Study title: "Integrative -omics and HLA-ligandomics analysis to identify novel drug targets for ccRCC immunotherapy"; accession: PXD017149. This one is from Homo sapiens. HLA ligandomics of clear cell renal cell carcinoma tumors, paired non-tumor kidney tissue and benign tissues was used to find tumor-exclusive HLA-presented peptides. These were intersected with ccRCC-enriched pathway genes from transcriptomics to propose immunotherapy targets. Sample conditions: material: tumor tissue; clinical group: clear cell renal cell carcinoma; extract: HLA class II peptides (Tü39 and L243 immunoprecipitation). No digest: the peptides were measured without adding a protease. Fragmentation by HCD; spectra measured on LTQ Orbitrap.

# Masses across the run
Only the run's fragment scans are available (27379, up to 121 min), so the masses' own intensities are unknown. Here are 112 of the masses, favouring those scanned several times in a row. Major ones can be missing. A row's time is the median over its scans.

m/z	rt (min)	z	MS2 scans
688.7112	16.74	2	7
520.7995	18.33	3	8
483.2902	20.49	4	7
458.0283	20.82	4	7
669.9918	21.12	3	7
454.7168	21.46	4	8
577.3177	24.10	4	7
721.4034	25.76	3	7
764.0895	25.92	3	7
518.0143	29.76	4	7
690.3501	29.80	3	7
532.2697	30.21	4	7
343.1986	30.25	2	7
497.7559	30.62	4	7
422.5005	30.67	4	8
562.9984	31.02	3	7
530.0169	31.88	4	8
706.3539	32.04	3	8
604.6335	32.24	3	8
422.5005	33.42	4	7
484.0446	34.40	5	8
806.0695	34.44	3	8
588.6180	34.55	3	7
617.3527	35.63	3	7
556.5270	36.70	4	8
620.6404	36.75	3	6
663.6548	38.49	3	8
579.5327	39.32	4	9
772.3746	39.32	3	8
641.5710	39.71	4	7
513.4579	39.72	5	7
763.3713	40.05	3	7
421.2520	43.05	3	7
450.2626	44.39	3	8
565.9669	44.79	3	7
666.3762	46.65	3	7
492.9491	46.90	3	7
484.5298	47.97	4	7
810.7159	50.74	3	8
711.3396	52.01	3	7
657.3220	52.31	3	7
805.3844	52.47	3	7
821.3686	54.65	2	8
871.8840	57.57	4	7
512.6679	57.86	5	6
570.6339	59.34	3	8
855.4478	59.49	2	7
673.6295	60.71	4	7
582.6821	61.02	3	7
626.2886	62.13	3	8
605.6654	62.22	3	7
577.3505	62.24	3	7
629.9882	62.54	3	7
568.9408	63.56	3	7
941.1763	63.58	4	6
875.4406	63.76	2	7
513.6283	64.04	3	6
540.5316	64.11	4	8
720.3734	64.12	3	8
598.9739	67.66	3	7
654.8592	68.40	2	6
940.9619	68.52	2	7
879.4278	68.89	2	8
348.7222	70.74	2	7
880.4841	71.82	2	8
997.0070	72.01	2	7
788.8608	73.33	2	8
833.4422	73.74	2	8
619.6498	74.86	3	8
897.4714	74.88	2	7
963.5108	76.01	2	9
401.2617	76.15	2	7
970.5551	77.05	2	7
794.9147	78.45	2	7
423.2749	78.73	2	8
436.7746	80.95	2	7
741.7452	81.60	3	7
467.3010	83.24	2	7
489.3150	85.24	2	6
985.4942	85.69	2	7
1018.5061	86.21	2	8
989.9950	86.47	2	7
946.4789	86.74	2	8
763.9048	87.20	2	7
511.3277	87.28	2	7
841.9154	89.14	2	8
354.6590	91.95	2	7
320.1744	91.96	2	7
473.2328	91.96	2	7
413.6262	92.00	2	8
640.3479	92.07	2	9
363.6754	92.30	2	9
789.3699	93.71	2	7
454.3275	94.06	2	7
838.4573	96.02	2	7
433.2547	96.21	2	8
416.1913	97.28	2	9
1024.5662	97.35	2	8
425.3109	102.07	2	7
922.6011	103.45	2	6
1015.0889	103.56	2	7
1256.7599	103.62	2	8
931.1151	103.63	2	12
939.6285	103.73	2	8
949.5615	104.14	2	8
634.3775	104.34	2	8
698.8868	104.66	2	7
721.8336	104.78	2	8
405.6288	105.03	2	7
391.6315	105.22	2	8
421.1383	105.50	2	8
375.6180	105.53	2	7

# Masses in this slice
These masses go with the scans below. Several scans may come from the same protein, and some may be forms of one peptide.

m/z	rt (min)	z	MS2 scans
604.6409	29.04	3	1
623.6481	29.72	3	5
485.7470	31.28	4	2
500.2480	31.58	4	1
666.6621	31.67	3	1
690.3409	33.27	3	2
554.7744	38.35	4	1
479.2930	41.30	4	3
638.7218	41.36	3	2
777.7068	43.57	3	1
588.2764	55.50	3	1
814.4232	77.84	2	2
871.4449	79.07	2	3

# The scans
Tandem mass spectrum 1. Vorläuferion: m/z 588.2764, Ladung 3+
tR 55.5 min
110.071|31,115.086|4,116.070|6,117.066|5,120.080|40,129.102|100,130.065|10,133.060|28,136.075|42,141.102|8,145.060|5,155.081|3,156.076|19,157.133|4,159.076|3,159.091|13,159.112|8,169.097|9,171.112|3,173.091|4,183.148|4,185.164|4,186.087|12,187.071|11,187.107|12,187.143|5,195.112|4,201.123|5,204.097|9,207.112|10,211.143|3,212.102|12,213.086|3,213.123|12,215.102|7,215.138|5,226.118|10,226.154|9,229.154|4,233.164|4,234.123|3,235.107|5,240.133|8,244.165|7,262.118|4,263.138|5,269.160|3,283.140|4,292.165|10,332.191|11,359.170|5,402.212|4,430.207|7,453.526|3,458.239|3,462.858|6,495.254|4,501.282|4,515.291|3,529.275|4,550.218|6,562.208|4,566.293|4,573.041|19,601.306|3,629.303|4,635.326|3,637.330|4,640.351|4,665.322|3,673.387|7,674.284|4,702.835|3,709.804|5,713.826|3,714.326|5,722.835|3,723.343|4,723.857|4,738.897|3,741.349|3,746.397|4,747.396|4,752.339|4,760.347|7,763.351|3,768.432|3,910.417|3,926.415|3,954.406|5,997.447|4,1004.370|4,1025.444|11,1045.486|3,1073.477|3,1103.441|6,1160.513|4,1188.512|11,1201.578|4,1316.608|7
Peptide candidates:
1. GSVDFYRDWAAYKQG, probability 0.99
Source protein: Ficolin-1 (FCN1, O00602)
Identified fragments: 117.066: a2, 120.080: imm. F, 136.075: imm. Y, 145.060: b2, 159.091: imm. W, 186.087: y2-H2O, 187.071: y2-NH3, 204.097: y2, 226.118: b3-H2O, 332.191: y3, 495.254: y4, 566.293: y5, 629.303: y10++, 637.330: y6, 702.835: y11++, 760.347: y12++

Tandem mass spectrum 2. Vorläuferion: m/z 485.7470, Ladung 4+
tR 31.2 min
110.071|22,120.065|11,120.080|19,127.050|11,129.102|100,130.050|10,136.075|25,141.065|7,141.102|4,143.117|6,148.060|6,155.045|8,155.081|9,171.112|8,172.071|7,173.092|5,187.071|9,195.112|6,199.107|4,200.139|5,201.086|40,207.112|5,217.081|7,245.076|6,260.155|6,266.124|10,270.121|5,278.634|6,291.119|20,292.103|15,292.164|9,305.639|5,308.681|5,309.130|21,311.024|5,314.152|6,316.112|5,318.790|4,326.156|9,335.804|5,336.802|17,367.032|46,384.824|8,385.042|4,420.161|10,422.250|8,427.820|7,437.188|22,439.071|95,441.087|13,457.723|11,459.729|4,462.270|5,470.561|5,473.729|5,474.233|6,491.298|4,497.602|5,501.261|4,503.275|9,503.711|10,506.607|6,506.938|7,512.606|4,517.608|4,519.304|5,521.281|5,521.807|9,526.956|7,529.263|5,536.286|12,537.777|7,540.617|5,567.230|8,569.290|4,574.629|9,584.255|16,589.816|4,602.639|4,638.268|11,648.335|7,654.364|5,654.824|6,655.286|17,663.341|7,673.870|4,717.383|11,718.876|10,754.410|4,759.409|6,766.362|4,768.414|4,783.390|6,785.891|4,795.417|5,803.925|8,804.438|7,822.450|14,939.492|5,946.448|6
Peptide candidates:
1. GNHQFAKYKSFKVADEA, probability 0.99
Source protein: Ficolin-1 (FCN1, O00602)
Identified fragments: 110.071: imm. H, 120.080: imm. F, 136.075: imm. Y, 155.045: b2-NH3, 172.071: b2, 201.086: y2-H2O, 291.119: b3-H2O, 292.103: b3-NH3, 309.130: b3, 316.112: y3-H2O, 420.161: b4-NH3, 437.188: b4, 462.270: int. SFKV, 473.729: b8++, 491.298: int. AKYK, 512.606: b13+++, 529.263: b9-NH3++, 536.286: b14+++, 537.777: b9++, 567.230: b5-NH3, 574.629: b15+++, 584.255: b5, 638.268: b6-NH3, 654.824: b11++, 655.286: b6, 718.876: b12++, 759.409: b13-H2O++, 766.362: b7-NH3, 768.414: b13++, 783.390: b7, 795.417: b14-NH3++, 803.925: b14++, 946.448: b8

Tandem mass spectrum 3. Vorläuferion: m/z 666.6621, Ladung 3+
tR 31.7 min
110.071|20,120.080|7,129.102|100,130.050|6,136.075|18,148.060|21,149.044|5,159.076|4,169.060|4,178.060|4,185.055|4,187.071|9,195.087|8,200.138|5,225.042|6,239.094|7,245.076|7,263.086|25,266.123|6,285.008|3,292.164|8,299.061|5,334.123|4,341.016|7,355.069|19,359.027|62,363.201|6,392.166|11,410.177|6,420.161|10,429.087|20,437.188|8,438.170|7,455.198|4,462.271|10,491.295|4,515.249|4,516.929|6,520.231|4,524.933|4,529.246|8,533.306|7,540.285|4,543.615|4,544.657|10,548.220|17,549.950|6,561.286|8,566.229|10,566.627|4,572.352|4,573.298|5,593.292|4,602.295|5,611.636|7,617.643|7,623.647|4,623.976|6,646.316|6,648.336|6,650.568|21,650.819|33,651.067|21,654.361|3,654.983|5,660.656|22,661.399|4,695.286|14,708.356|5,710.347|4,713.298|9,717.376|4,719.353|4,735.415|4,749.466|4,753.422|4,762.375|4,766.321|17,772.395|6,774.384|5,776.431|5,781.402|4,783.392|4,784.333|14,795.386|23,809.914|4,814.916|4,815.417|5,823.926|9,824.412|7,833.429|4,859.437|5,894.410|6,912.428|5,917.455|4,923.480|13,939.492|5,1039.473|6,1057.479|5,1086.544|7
Peptide candidates:
1. EGNHQFAKYKSFKVADE, probability 0.99
Source protein: Ficolin-1 (FCN1, O00602)
Identified fragments: 110.071: imm. H, 120.080: imm. F, 130.050: y1-H2O, 136.075: imm. Y, 148.060: y1, 159.076: a2, 169.060: b2-H2O, 187.071: b2, 200.138: int. AK, 245.076: y2-H2O, 263.086: y2, 266.123: int. HQ, 292.164: int. KY, 334.123: y3, 363.201: int. AKY, 410.177: a4, 420.161: b4-H2O, 437.188: int. GNHQ, 438.170: b4, 462.271: int. SFKV, 491.295: int. AKYK, 529.246: b9-H2O++, 548.220: b5-H2O, 561.286: y5, 566.229: b5, 566.627: y14+++, 593.292: b10-H2O++, 602.295: b10++, 623.647: y16+++, 623.976: y16+++ 13C, 660.656: p-H2O+++, 695.286: b6-H2O, 708.356: y6, 710.347: b12-H2O++, 713.298: b6, 719.353: b12++, 766.321: b7-H2O, 772.395: y13-NH3++, 774.384: b13-H2O++, 783.392: b13++, 784.333: b7, 795.386: y7, 823.926: b14-H2O++, 824.412: b14-NH3++, 859.437: b15-H2O++, 894.410: b8-H2O, 912.428: b8, 923.480: y8, 1057.479: b9-H2O, 1086.544: y9

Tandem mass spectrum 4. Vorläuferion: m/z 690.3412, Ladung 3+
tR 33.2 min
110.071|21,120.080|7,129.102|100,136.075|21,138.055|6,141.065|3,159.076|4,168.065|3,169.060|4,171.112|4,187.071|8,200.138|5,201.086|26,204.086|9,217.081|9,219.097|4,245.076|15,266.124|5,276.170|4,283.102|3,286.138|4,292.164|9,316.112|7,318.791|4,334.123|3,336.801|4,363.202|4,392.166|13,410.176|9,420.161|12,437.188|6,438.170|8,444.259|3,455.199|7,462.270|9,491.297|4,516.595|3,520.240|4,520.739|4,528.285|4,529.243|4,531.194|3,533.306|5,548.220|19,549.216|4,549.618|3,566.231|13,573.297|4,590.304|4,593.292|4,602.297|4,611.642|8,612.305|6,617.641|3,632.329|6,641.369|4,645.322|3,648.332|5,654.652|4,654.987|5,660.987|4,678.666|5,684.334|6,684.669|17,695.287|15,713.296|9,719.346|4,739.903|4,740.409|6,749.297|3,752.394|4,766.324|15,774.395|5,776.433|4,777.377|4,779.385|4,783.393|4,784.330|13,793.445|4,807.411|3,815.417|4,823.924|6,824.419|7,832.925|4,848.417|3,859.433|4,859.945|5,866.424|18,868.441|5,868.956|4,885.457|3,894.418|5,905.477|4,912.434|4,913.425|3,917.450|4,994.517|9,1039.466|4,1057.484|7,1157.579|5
Relative to scan 3, the neutral mass is about 71.04 Da heavier. Recurring here: scan 3's b4, b5, b6, b7, b8, b10++, b12++ and b13++. Moved by the same mass: that scan's y1 to 219.097 (y2 here), y2 to 334.123 (y3 here), y5 to 632.329 (y6 here), y6 to 779.385 (y7 here), y7 to 866.424 (y8 here).
Peptide candidates:
1. EGNHQFAKYKSFKVADEA, probability 0.99
Source protein: Ficolin-1 (FCN1, O00602)
Identified fragments: 110.071: imm. H, 120.080: imm. F, 136.075: imm. Y, 159.076: a2, 169.060: b2-H2O, 171.112: int. VA, 187.071: b2, 200.138: int. AK, 201.086: y2-H2O, 217.081: int. DE-CO, 219.097: y2, 245.076: int. DE, 266.124: int. HQ, 276.170: int. FK, 283.102: b3-H2O, 286.138: int. VAD, 292.164: int. KY, 316.112: y3-H2O, 334.123: y3, 363.202: int. AKY, 410.176: a4, 420.161: b4-H2O, 437.188: int. GNHQ, 438.170: b4, 462.270: int. SFKV, 491.297: int. AKYK, 529.243: b9-H2O++, 548.220: b5-H2O, 566.231: b5, 590.304: y15+++, 593.292: b10-H2O++, 602.297: b10++, 632.329: y6, 684.334: p-H2O+++, 684.669: p-NH3+++, 695.287: b6-H2O, 713.296: b6, 719.346: b12++, 752.394: y13++, 766.324: b7-H2O, 774.395: b13-H2O++, 779.385: y7, 783.393: b13++, 784.330: b7, 807.411: y14-H2O++, 823.924: b14-H2O++, 824.419: b14-NH3++, 832.925: b14++, 848.417: y8-H2O, 859.433: b15-H2O++, 866.424: y8, 868.441: b15++, 894.418: b8-H2O, 912.434: b8, 917.450: b16-NH3++, 994.517: y9, 1057.484: b9-H2O, 1157.579: y10

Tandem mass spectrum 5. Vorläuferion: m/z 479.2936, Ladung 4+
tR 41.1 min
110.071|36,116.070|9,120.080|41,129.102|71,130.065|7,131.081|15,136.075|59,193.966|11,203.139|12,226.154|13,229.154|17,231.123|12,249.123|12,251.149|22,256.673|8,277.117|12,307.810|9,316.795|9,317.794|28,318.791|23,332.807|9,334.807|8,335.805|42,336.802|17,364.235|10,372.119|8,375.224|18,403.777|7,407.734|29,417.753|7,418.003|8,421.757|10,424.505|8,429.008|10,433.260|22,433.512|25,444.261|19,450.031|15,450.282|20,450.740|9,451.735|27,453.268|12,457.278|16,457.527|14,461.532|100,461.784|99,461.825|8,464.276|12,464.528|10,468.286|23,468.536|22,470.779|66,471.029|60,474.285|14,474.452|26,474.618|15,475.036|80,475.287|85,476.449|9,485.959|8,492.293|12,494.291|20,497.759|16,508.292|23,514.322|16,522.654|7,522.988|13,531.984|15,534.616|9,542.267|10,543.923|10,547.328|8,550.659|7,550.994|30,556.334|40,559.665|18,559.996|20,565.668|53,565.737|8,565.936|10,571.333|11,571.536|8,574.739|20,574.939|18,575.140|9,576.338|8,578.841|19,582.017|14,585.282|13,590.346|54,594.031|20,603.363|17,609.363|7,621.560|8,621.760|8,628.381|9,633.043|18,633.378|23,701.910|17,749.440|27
Peptide candidates:
1. KARRFVEQVARRLTLA, probability 0.90
Source protein: Collagen alpha-2(VI) chain (COL6A2, P12110)
Identified fragments: 120.080: imm. F, 203.139: y2, 256.673: b4++, 444.261: b7++, 475.036: p-NH3++++, 475.287: p-NH3++++ 13C, 508.292: b8++, 514.322: y9++, 578.841: y10++, 628.381: y11++, 701.910: y12++, 749.440: b12++

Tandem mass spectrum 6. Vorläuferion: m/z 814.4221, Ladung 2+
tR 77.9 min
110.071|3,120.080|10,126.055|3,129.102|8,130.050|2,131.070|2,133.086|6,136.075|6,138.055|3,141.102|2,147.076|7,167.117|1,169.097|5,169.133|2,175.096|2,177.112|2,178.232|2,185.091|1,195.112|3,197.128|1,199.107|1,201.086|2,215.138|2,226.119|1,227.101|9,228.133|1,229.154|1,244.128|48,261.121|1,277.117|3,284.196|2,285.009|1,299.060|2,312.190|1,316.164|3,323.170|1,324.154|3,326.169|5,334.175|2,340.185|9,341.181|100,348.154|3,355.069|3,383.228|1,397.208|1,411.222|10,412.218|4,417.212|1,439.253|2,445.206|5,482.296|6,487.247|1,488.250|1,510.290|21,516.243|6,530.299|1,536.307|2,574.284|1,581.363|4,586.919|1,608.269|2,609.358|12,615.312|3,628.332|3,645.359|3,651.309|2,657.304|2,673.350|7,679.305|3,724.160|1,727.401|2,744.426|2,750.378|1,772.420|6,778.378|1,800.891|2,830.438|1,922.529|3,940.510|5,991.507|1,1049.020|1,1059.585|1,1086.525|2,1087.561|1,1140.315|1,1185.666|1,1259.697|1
Peptide candidates:
1. VPEIAVYPAFEAPPQ, probability 0.99
Source protein: Lysosomal-associated transmembrane protein 4A (LAPTM4A, Q15012)
Identified fragments: 120.080: imm. F, 130.050: y1-NH3, 136.075: imm. Y, 141.102: int. PA-CO, 147.076: y1, 167.117: int. PP-CO, 169.097: int. PA, 169.133: a2, 195.112: int. PP, 197.128: b2, 201.086: int. EA, 226.119: y2-H2O, 227.101: y2-NH3, 244.128: y2, 261.121: int. YP, 277.117: int. FE, 284.196: int. IAV, 316.164: int. PAF, 323.170: y3-H2O, 324.154: y3-NH3, 326.169: b3, 334.175: int. AVY, 340.185: int. PEI, 341.181: y3, 348.154: int. AFE, 411.222: int. PEIA, 412.218: y4, 439.253: b4, 445.206: int. PAFE, 482.296: a5, 510.290: b5, 516.243: int. PAFEA, 581.363: a6, 609.358: b6, 673.350: int. PEIAVY, 744.426: a7, 772.420: b7, 940.510: b9

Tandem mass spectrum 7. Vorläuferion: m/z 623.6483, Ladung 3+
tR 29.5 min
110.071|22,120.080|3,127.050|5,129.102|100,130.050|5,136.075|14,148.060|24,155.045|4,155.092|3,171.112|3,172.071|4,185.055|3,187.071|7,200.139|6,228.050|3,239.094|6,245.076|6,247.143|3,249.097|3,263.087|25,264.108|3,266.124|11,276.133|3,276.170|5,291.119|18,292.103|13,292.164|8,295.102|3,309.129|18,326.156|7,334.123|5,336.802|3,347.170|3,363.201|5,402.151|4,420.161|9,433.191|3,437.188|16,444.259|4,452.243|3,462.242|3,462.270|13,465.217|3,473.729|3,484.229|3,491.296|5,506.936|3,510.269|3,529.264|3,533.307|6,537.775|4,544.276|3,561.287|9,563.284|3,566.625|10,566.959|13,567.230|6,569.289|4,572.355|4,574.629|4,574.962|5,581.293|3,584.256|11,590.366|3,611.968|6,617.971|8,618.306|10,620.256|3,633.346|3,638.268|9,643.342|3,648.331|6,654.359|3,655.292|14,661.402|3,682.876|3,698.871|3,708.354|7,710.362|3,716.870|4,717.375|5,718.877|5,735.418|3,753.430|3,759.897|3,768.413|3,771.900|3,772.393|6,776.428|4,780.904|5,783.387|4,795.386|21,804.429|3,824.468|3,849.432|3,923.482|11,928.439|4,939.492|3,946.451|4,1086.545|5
Relative to scan 2, the neutral mass is about 71.04 Da lighter. The peaks in common include scan 2's b5, b6, b7, b8, b8++, b9++, b12++ and b13++.
Peptide candidates:
1. GNHQFAKYKSFKVADE, probability 0.99
Source protein: Ficolin-1 (FCN1, O00602)
Identified fragments: 110.071: imm. H, 120.080: imm. F, 130.050: y1-H2O, 136.075: imm. Y, 148.060: y1, 155.045: b2-NH3, 171.112: int. VA, 172.071: b2, 187.071: int. AD, 200.139: int. AK, 245.076: y2-H2O, 263.087: y2, 266.124: int. HQ, 276.133: int. QF, 276.170: int. FK, 291.119: b3-H2O, 292.103: b3-NH3, 292.164: int. KY, 309.129: b3, 334.123: y3, 347.170: int. QFA, 363.201: int. AKY, 420.161: b4-NH3, 433.191: y4, 437.188: b4, 462.242: y8++, 462.270: int. SFKV, 465.217: b8-NH3++, 473.729: b8++, 484.229: int. HQFA, 491.296: int. AKYK, 510.269: int. FAKY, 529.264: b9-NH3++, 537.775: b9++, 561.287: y5, 566.625: y14+++, 566.959: y14+++ 13C, 567.230: b5-NH3, 581.293: b10++, 584.256: b5, 617.971: p-NH3+++, 618.306: p-NH3+++ 13C, 638.268: b6-NH3, 643.342: y11++, 655.292: b6, 708.354: y6, 710.362: b12-NH3++, 716.870: y12++, 717.375: y12++ 13C, 718.877: b12++, 759.897: b13-NH3++, 768.413: b13++, 771.900: y13-H2O++, 772.393: y13-NH3++, 780.904: y13++, 783.387: b7, 795.386: y7, 849.432: y14++, 923.482: y8, 928.439: b8-H2O, 946.451: b8, 1086.545: y9

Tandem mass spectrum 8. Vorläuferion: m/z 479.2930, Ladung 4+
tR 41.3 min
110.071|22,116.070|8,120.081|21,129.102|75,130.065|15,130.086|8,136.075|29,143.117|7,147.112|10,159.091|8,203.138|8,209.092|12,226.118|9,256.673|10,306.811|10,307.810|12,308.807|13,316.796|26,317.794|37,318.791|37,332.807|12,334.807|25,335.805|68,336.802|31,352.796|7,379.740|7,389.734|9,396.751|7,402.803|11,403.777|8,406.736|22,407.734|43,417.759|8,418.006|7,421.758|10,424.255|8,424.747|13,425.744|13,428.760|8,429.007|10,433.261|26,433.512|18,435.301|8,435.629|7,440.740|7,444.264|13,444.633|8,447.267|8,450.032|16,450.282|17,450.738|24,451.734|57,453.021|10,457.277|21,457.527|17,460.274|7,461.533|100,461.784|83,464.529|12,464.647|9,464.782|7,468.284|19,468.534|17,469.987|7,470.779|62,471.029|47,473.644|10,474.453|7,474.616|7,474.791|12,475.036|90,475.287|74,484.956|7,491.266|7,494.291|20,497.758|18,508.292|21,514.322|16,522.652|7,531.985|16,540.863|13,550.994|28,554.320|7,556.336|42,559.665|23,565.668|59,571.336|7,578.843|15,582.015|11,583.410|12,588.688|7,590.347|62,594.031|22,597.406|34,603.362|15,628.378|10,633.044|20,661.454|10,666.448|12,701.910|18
Same precursor as scan 5 and at about the same time. Shared peaks include that scan's b4++, b7++, b8++, y2, y9++, y10++, y11++ and y12++.
Peptide candidates:
1. KARRFVEQVARRLTLA, probability 0.90
Source protein: Collagen alpha-2(VI) chain (COL6A2, P12110)
Identified fragments: 120.081: imm. F, 203.138: y2, 256.673: b4++, 379.740: b6++, 444.264: b7++, 447.267: y15++++, 474.791: p-H2O++++, 475.036: p-NH3++++, 475.287: p-NH3++++ 13C, 508.292: b8++, 514.322: y9++, 571.336: b14+++, 578.843: y10++, 628.378: y11++, 701.910: y12++

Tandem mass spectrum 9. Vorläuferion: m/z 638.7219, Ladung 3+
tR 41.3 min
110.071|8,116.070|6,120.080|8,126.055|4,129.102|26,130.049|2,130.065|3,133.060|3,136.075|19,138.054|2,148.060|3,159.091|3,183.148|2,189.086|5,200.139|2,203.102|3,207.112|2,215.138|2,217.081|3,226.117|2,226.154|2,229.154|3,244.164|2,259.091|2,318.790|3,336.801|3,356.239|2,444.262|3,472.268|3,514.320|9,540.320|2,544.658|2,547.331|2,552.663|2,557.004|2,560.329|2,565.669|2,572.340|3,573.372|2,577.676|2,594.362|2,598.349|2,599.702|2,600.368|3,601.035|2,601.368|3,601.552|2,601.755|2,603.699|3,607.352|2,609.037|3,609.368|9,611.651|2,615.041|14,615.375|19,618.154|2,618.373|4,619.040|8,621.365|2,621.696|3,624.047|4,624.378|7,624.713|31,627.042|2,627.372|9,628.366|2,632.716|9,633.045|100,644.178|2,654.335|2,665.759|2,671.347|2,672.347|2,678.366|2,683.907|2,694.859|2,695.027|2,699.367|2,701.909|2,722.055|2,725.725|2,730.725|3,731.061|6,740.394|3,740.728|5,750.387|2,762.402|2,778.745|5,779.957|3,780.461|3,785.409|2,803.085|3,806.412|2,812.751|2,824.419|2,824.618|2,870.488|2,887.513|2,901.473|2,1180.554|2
Same neutral mass as scan 8, in a different charge state and at about the same time. The peaks in common include scan 8's b7++, y9++ and y12++.
Peptide candidates:
1. KARRFVEQVARRLTLA, probability 0.90
Source protein: Collagen alpha-2(VI) chain (COL6A2, P12110)
Identified fragments: 120.080: imm. F, 200.139: b2, 356.239: b3, 444.262: b7++, 514.320: y9++, 572.340: y14+++, 573.372: y5, 632.716: p-H2O+++, 633.045: p-NH3+++, 701.909: y12++, 779.957: y13++, 780.461: y13++ 13C, 870.488: b7-NH3, 887.513: b7

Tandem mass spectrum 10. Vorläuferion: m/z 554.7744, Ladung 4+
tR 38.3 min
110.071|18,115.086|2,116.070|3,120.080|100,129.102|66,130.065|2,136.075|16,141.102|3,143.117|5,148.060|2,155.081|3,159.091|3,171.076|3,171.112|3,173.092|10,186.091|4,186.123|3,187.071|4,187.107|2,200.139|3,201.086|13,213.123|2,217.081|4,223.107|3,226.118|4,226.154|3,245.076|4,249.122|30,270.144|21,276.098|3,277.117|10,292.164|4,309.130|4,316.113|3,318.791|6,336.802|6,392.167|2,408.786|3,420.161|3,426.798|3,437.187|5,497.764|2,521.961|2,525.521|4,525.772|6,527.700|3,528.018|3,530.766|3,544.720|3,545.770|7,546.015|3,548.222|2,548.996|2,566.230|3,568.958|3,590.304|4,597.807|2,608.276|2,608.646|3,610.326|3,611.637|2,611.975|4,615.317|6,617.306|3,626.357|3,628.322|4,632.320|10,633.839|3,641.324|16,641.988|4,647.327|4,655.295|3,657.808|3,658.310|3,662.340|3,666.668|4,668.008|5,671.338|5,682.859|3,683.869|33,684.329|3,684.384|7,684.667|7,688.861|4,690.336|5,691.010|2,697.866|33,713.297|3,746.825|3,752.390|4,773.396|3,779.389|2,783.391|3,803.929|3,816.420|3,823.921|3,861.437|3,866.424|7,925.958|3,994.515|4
Compared with scan 4, the neutral mass is about 147.07 Da heavier. Recurring here: scan 4's y6, y7, y8, y9, y13++ and y15+++. Moved by the same mass: that scan's b5 to 713.297 (b6 here).
Peptide candidates:
1. FEGNHQFAKYKSFKVADEA, probability 0.99
Source protein: Ficolin-1 (FCN1, O00602)
Identified fragments: 110.071: imm. H, 120.080: imm. F, 136.075: imm. Y, 201.086: y2-H2O, 249.122: a2, 277.117: b2, 309.130: int. GNH, 316.113: y3-H2O, 437.187: int. GNHQ, 497.764: y9++, 590.304: y15+++, 628.322: b16+++, 632.320: y6, 647.327: y17+++, 666.668: b17+++, 690.336: y18+++, 713.297: b6, 752.390: y13++, 779.389: y7, 816.420: y14++, 866.424: y8, 994.515: y9

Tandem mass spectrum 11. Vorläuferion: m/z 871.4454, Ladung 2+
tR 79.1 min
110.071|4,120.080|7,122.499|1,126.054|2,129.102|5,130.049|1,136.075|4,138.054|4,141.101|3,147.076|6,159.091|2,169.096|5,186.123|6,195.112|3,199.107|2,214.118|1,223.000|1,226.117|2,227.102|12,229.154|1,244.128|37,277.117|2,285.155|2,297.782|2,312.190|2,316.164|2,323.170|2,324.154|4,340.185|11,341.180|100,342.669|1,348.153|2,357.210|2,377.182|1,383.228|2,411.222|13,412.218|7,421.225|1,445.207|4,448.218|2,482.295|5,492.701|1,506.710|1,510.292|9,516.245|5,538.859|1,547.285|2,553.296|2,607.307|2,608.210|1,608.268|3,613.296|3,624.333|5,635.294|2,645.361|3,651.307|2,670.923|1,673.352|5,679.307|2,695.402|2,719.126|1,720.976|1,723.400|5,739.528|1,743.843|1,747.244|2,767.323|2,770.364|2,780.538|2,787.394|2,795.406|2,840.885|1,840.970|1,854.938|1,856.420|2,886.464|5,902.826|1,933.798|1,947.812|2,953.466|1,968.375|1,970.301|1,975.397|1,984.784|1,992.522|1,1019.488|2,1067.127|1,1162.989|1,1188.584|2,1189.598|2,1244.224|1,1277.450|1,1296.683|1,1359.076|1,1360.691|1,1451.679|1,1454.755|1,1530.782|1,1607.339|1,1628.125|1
Relative to scan 6, the neutral mass is about 114.05 Da heavier. Shared peaks include that scan's y1, y2, y3 and y4. Moved by the same mass: scan 6's b4 to 553.296 (b5 here), b5 to 624.333 (b6 here), b6 to 723.400 (b7 here), b7 to 886.464 (b8 here).
Peptide candidates:
1. NVPEIAVYPAFEAPPQ, probability 0.99
Source protein: Lysosomal-associated transmembrane protein 4A (LAPTM4A, Q15012)
Identified fragments: 120.080: imm. F, 130.049: y1-NH3, 136.075: imm. Y, 141.101: int. PA-CO, 147.076: y1, 169.096: int. PA, 186.123: a2, 195.112: int. PP, 214.118: b2, 226.117: y2-H2O, 227.102: y2-NH3, 244.128: y2, 277.117: int. FE, 316.164: int. PAF, 323.170: y3-H2O, 324.154: y3-NH3, 340.185: int. PEI, 341.180: y3, 348.153: int. AFE, 411.222: int. PEIA, 412.218: y4, 445.207: int. PAFE, 510.292: int. PEIAV, 516.245: int. PAFEA, 553.296: b5, 607.307: b6-NH3, 613.296: int. PAFEAP, 624.333: b6, 673.352: int. PEIAVY, 695.402: a7, 723.400: b7, 856.420: y8, 886.464: b8, 1019.488: y9

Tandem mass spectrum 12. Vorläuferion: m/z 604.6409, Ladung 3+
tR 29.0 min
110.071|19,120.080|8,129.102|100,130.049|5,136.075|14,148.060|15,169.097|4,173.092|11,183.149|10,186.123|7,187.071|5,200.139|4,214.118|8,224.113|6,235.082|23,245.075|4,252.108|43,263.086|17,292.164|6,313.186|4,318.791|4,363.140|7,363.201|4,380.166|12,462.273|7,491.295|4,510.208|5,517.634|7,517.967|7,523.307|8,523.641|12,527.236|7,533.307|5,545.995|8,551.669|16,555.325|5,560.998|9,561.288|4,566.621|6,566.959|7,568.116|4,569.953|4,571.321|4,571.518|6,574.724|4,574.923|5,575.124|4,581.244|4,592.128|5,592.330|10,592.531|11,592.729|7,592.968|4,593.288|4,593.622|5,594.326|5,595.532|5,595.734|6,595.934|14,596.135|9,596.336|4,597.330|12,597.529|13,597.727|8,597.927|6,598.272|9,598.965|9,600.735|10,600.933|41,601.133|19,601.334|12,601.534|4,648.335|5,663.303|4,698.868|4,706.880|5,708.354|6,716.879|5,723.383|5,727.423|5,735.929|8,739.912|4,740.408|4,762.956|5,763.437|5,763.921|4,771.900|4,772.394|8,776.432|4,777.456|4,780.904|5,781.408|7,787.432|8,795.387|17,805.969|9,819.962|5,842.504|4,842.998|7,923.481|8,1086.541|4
Against scan 7, this peptide measures about 57.02 Da lighter. Recurring here: scan 7's y5, y6, y7, y8, y9, y12++, y13++ and y14+++. Moved by the same mass: that scan's b3 to 252.108 (b2 here), b4 to 380.166 (b3 here), b5 to 527.236 (b4 here), b6 to 598.272 (b5 here).
Peptide candidates:
1. NHQFAKYKSFKVADE, probability 0.99
Source protein: Ficolin-1 (FCN1, O00602)
Identified fragments: 110.071: imm. H, 120.080: imm. F, 130.049: y1-H2O, 136.075: imm. Y, 148.060: y1, 224.113: a2, 235.082: b2-NH3, 245.075: y2-H2O, 252.108: b2, 263.086: y2, 363.140: b3-NH3, 363.201: int. AKY, 380.166: b3, 462.273: int. SFKV, 491.295: int. AKYK, 510.208: b4-NH3, 527.236: b4, 561.288: y5, 566.621: y14+++, 566.959: y14+++ 13C, 581.244: b5-NH3, 598.272: b5, 598.965: p-NH3+++, 708.354: y6, 716.879: y12++, 771.900: y13-H2O++, 772.394: y13-NH3++, 780.904: y13++, 781.408: y13++ 13C, 795.387: y7, 923.481: y8, 1086.541: y9

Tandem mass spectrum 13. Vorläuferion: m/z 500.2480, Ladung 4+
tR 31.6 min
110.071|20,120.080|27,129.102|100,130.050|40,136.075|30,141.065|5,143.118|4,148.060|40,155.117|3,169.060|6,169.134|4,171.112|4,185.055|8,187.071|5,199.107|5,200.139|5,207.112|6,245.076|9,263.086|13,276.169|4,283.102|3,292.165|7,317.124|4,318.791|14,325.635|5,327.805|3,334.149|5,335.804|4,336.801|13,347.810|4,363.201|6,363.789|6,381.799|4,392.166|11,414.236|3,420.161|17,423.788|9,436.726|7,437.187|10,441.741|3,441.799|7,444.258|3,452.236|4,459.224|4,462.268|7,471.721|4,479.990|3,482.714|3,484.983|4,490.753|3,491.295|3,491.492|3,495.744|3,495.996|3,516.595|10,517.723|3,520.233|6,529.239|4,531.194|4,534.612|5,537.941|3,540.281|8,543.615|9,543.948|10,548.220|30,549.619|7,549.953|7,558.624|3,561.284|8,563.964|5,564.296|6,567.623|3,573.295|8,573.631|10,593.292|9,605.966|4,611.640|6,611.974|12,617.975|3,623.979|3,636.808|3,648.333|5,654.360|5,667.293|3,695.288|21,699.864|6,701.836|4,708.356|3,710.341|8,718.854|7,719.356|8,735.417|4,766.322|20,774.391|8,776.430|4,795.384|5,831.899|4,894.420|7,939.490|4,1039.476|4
The same neutral mass as scan 3, in a different charge state and at about the same time. Recurring here: that scan's b2, y1, y2, y5, y6 and y7.
Peptide candidates:
1. EGNHQFAKYKSFKVADE, probability 0.90
Source protein: Ficolin-1 (FCN1, O00602)
Identified fragments: 110.071: imm. H, 120.080: imm. F, 130.050: y1-H2O, 136.075: imm. Y, 143.118: int. VA-CO, 148.060: y1, 169.060: b2-H2O, 171.112: int. VA, 187.071: b2, 200.139: int. AK, 245.076: y2-H2O, 263.086: y2, 276.169: int. FK, 283.102: b3-H2O, 292.165: int. KY, 363.201: int. AKY, 414.236: int. KVAD, 420.161: b4-H2O, 437.187: int. GNHQ, 462.268: int. SFKV, 491.295: int. AKYK, 495.744: p-H2O++++, 495.996: p-NH3++++, 529.239: b9-H2O++, 548.220: b5-H2O, 561.284: y5, 593.292: b10-H2O++, 636.808: b11-H2O++, 695.288: b6-H2O, 708.356: y6, 710.341: b12-H2O++, 766.322: b7-H2O, 774.391: b13-H2O++, 795.384: y7, 894.420: b8-H2O

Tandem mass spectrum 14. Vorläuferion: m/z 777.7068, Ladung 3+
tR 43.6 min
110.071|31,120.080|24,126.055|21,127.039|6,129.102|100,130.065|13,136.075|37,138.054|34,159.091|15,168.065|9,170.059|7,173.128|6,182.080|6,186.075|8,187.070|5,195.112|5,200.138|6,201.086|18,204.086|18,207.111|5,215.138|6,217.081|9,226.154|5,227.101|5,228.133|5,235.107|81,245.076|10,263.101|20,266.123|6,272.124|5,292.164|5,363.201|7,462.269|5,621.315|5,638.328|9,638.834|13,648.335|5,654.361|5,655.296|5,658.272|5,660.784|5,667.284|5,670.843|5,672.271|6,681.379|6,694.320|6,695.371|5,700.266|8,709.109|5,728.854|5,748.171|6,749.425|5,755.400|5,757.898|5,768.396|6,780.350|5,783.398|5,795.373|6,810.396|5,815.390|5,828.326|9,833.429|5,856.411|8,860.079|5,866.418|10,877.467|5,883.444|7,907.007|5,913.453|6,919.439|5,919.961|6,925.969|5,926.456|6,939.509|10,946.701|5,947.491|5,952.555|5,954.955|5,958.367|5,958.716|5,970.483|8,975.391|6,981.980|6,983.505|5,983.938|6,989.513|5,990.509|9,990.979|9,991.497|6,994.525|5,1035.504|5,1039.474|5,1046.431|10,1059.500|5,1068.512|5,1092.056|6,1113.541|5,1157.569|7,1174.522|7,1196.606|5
Against scan 10, the neutral mass is about 115.03 Da heavier. Shared peaks include that scan's y8 and y9. Moved by the same mass: scan 10's b6 to 828.326 (b7 here).
Peptide candidates:
1. DFEGNHQFAKYKSFKVADEA, probability 0.90
Source protein: Ficolin-1 (FCN1, O00602)
Identified fragments: 110.071: imm. H, 120.080: imm. F, 136.075: imm. Y, 201.086: y2-H2O, 235.107: a2, 263.101: b2, 363.201: int. AKY, 462.269: int. SFKV, 660.784: b11-NH3++, 672.271: a6, 700.266: b6, 828.326: b7, 866.418: y8, 958.367: b8-NH3, 970.483: y17++, 975.391: b8, 990.979: b17-NH3++, 994.525: y9, 1046.431: b9, 1157.569: y10, 1174.522: b10

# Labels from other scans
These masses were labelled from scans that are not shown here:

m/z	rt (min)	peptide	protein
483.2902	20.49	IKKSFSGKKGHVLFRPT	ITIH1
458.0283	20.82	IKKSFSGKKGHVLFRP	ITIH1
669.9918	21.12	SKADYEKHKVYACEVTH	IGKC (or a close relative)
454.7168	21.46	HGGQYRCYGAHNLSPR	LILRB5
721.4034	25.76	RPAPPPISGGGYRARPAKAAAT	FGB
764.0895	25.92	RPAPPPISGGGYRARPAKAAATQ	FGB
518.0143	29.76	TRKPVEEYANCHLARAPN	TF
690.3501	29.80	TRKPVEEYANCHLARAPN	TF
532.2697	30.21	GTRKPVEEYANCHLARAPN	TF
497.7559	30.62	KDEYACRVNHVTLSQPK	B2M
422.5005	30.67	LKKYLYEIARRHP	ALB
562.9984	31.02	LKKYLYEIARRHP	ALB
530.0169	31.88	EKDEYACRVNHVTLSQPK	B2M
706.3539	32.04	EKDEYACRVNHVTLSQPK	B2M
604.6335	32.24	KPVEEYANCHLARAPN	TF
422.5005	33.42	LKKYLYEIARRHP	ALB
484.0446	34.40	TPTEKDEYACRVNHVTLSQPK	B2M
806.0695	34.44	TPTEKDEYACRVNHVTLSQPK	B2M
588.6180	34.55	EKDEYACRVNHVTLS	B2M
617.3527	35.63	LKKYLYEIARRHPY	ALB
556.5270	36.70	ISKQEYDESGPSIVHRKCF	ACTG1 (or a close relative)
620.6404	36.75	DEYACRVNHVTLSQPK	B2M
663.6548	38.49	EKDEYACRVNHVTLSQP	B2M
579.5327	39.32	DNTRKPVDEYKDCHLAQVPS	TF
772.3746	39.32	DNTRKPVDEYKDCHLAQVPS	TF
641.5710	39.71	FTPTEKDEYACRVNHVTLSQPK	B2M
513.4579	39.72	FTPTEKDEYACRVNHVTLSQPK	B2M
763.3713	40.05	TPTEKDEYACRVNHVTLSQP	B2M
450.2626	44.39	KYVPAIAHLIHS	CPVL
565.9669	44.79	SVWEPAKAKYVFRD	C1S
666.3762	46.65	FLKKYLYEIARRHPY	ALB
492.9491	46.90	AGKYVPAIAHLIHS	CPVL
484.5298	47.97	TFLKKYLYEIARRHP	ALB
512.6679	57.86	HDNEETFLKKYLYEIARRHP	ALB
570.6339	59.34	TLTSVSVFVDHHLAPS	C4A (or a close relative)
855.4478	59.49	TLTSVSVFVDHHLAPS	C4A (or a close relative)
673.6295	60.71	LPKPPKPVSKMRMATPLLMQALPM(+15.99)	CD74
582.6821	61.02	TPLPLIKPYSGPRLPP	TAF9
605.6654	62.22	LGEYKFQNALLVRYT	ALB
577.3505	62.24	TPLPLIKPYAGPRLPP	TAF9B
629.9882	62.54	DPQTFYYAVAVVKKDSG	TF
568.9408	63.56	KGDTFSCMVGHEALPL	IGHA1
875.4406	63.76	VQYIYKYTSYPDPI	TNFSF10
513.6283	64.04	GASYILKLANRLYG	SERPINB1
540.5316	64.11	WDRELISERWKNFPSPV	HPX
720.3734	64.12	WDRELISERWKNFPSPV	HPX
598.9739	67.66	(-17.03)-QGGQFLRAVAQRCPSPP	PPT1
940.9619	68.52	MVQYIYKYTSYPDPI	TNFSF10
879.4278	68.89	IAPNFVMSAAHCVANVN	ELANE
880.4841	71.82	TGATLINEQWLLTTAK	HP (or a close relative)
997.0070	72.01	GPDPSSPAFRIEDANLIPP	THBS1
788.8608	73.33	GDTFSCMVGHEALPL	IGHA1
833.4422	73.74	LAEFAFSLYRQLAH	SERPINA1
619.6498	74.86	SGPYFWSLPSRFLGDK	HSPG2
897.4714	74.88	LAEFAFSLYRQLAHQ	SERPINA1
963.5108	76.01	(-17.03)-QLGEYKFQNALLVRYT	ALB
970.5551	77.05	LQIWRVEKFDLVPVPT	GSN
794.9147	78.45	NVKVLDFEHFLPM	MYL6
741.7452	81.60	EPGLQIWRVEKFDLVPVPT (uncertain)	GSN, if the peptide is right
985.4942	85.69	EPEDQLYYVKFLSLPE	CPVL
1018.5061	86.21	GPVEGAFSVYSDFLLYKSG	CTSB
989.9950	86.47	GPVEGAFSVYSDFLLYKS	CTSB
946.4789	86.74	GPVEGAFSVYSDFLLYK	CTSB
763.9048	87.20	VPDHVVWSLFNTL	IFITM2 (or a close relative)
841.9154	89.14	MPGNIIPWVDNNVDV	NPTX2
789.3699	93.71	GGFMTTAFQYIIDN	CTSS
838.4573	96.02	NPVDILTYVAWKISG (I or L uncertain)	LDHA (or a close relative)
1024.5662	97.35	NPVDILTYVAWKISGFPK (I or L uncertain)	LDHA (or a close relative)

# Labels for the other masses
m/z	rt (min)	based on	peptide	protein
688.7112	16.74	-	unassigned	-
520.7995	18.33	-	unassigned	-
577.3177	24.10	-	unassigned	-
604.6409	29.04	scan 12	NHQFAKYKSFKVADE	FCN1
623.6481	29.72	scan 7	GNHQFAKYKSFKVADE	FCN1
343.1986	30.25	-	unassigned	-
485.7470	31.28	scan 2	GNHQFAKYKSFKVADEA	FCN1
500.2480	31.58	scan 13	EGNHQFAKYKSFKVADE	FCN1
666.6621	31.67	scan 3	EGNHQFAKYKSFKVADE	FCN1
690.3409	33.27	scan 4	EGNHQFAKYKSFKVADEA	FCN1
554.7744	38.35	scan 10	FEGNHQFAKYKSFKVADEA	FCN1
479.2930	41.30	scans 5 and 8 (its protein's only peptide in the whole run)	KARRFVEQVARRLTLA	COL6A2 (rests on one peptide)
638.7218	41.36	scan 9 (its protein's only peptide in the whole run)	KARRFVEQVARRLTLA	COL6A2 (rests on one peptide)
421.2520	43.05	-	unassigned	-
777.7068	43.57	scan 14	DFEGNHQFAKYKSFKVADEA	FCN1
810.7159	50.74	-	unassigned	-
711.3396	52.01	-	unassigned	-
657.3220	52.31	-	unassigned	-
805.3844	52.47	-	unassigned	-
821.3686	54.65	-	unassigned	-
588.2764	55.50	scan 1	GSVDFYRDWAAYKQG	FCN1
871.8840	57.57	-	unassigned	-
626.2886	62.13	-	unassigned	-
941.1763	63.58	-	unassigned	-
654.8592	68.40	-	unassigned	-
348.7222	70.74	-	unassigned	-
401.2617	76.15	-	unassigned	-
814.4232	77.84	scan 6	VPEIAVYPAFEAPPQ	LAPTM4A
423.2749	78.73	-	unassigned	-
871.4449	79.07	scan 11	NVPEIAVYPAFEAPPQ	LAPTM4A
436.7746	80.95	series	likely an ethoxylated polymer, one of a series 44.026 Da apart in neutral mass	-
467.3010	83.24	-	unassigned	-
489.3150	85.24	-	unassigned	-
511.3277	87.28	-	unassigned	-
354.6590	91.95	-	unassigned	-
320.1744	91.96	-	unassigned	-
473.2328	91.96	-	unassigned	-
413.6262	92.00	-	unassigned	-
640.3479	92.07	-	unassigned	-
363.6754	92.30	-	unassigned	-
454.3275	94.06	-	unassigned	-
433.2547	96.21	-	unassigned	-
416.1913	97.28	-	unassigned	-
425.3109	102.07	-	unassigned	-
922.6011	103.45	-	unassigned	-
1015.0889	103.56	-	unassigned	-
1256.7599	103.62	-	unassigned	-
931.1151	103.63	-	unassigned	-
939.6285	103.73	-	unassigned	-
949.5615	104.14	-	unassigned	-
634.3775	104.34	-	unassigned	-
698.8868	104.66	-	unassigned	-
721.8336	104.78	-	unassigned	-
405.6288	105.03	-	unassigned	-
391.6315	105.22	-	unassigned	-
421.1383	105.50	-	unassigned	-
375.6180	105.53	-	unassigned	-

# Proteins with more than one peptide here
- Scans 1, 2, 3, 4, 7, 10, 12, 13 and 14: 8 peptides of Ficolin-1 (FCN1, O00602). These scans cover residues 164-178 and 210-229 of its 326 residues.
- Scans 6 and 11: 2 peptides of Lysosomal-associated transmembrane protein 4A (LAPTM4A, Q15012). These scans cover residues 194-209 of its 233 residues.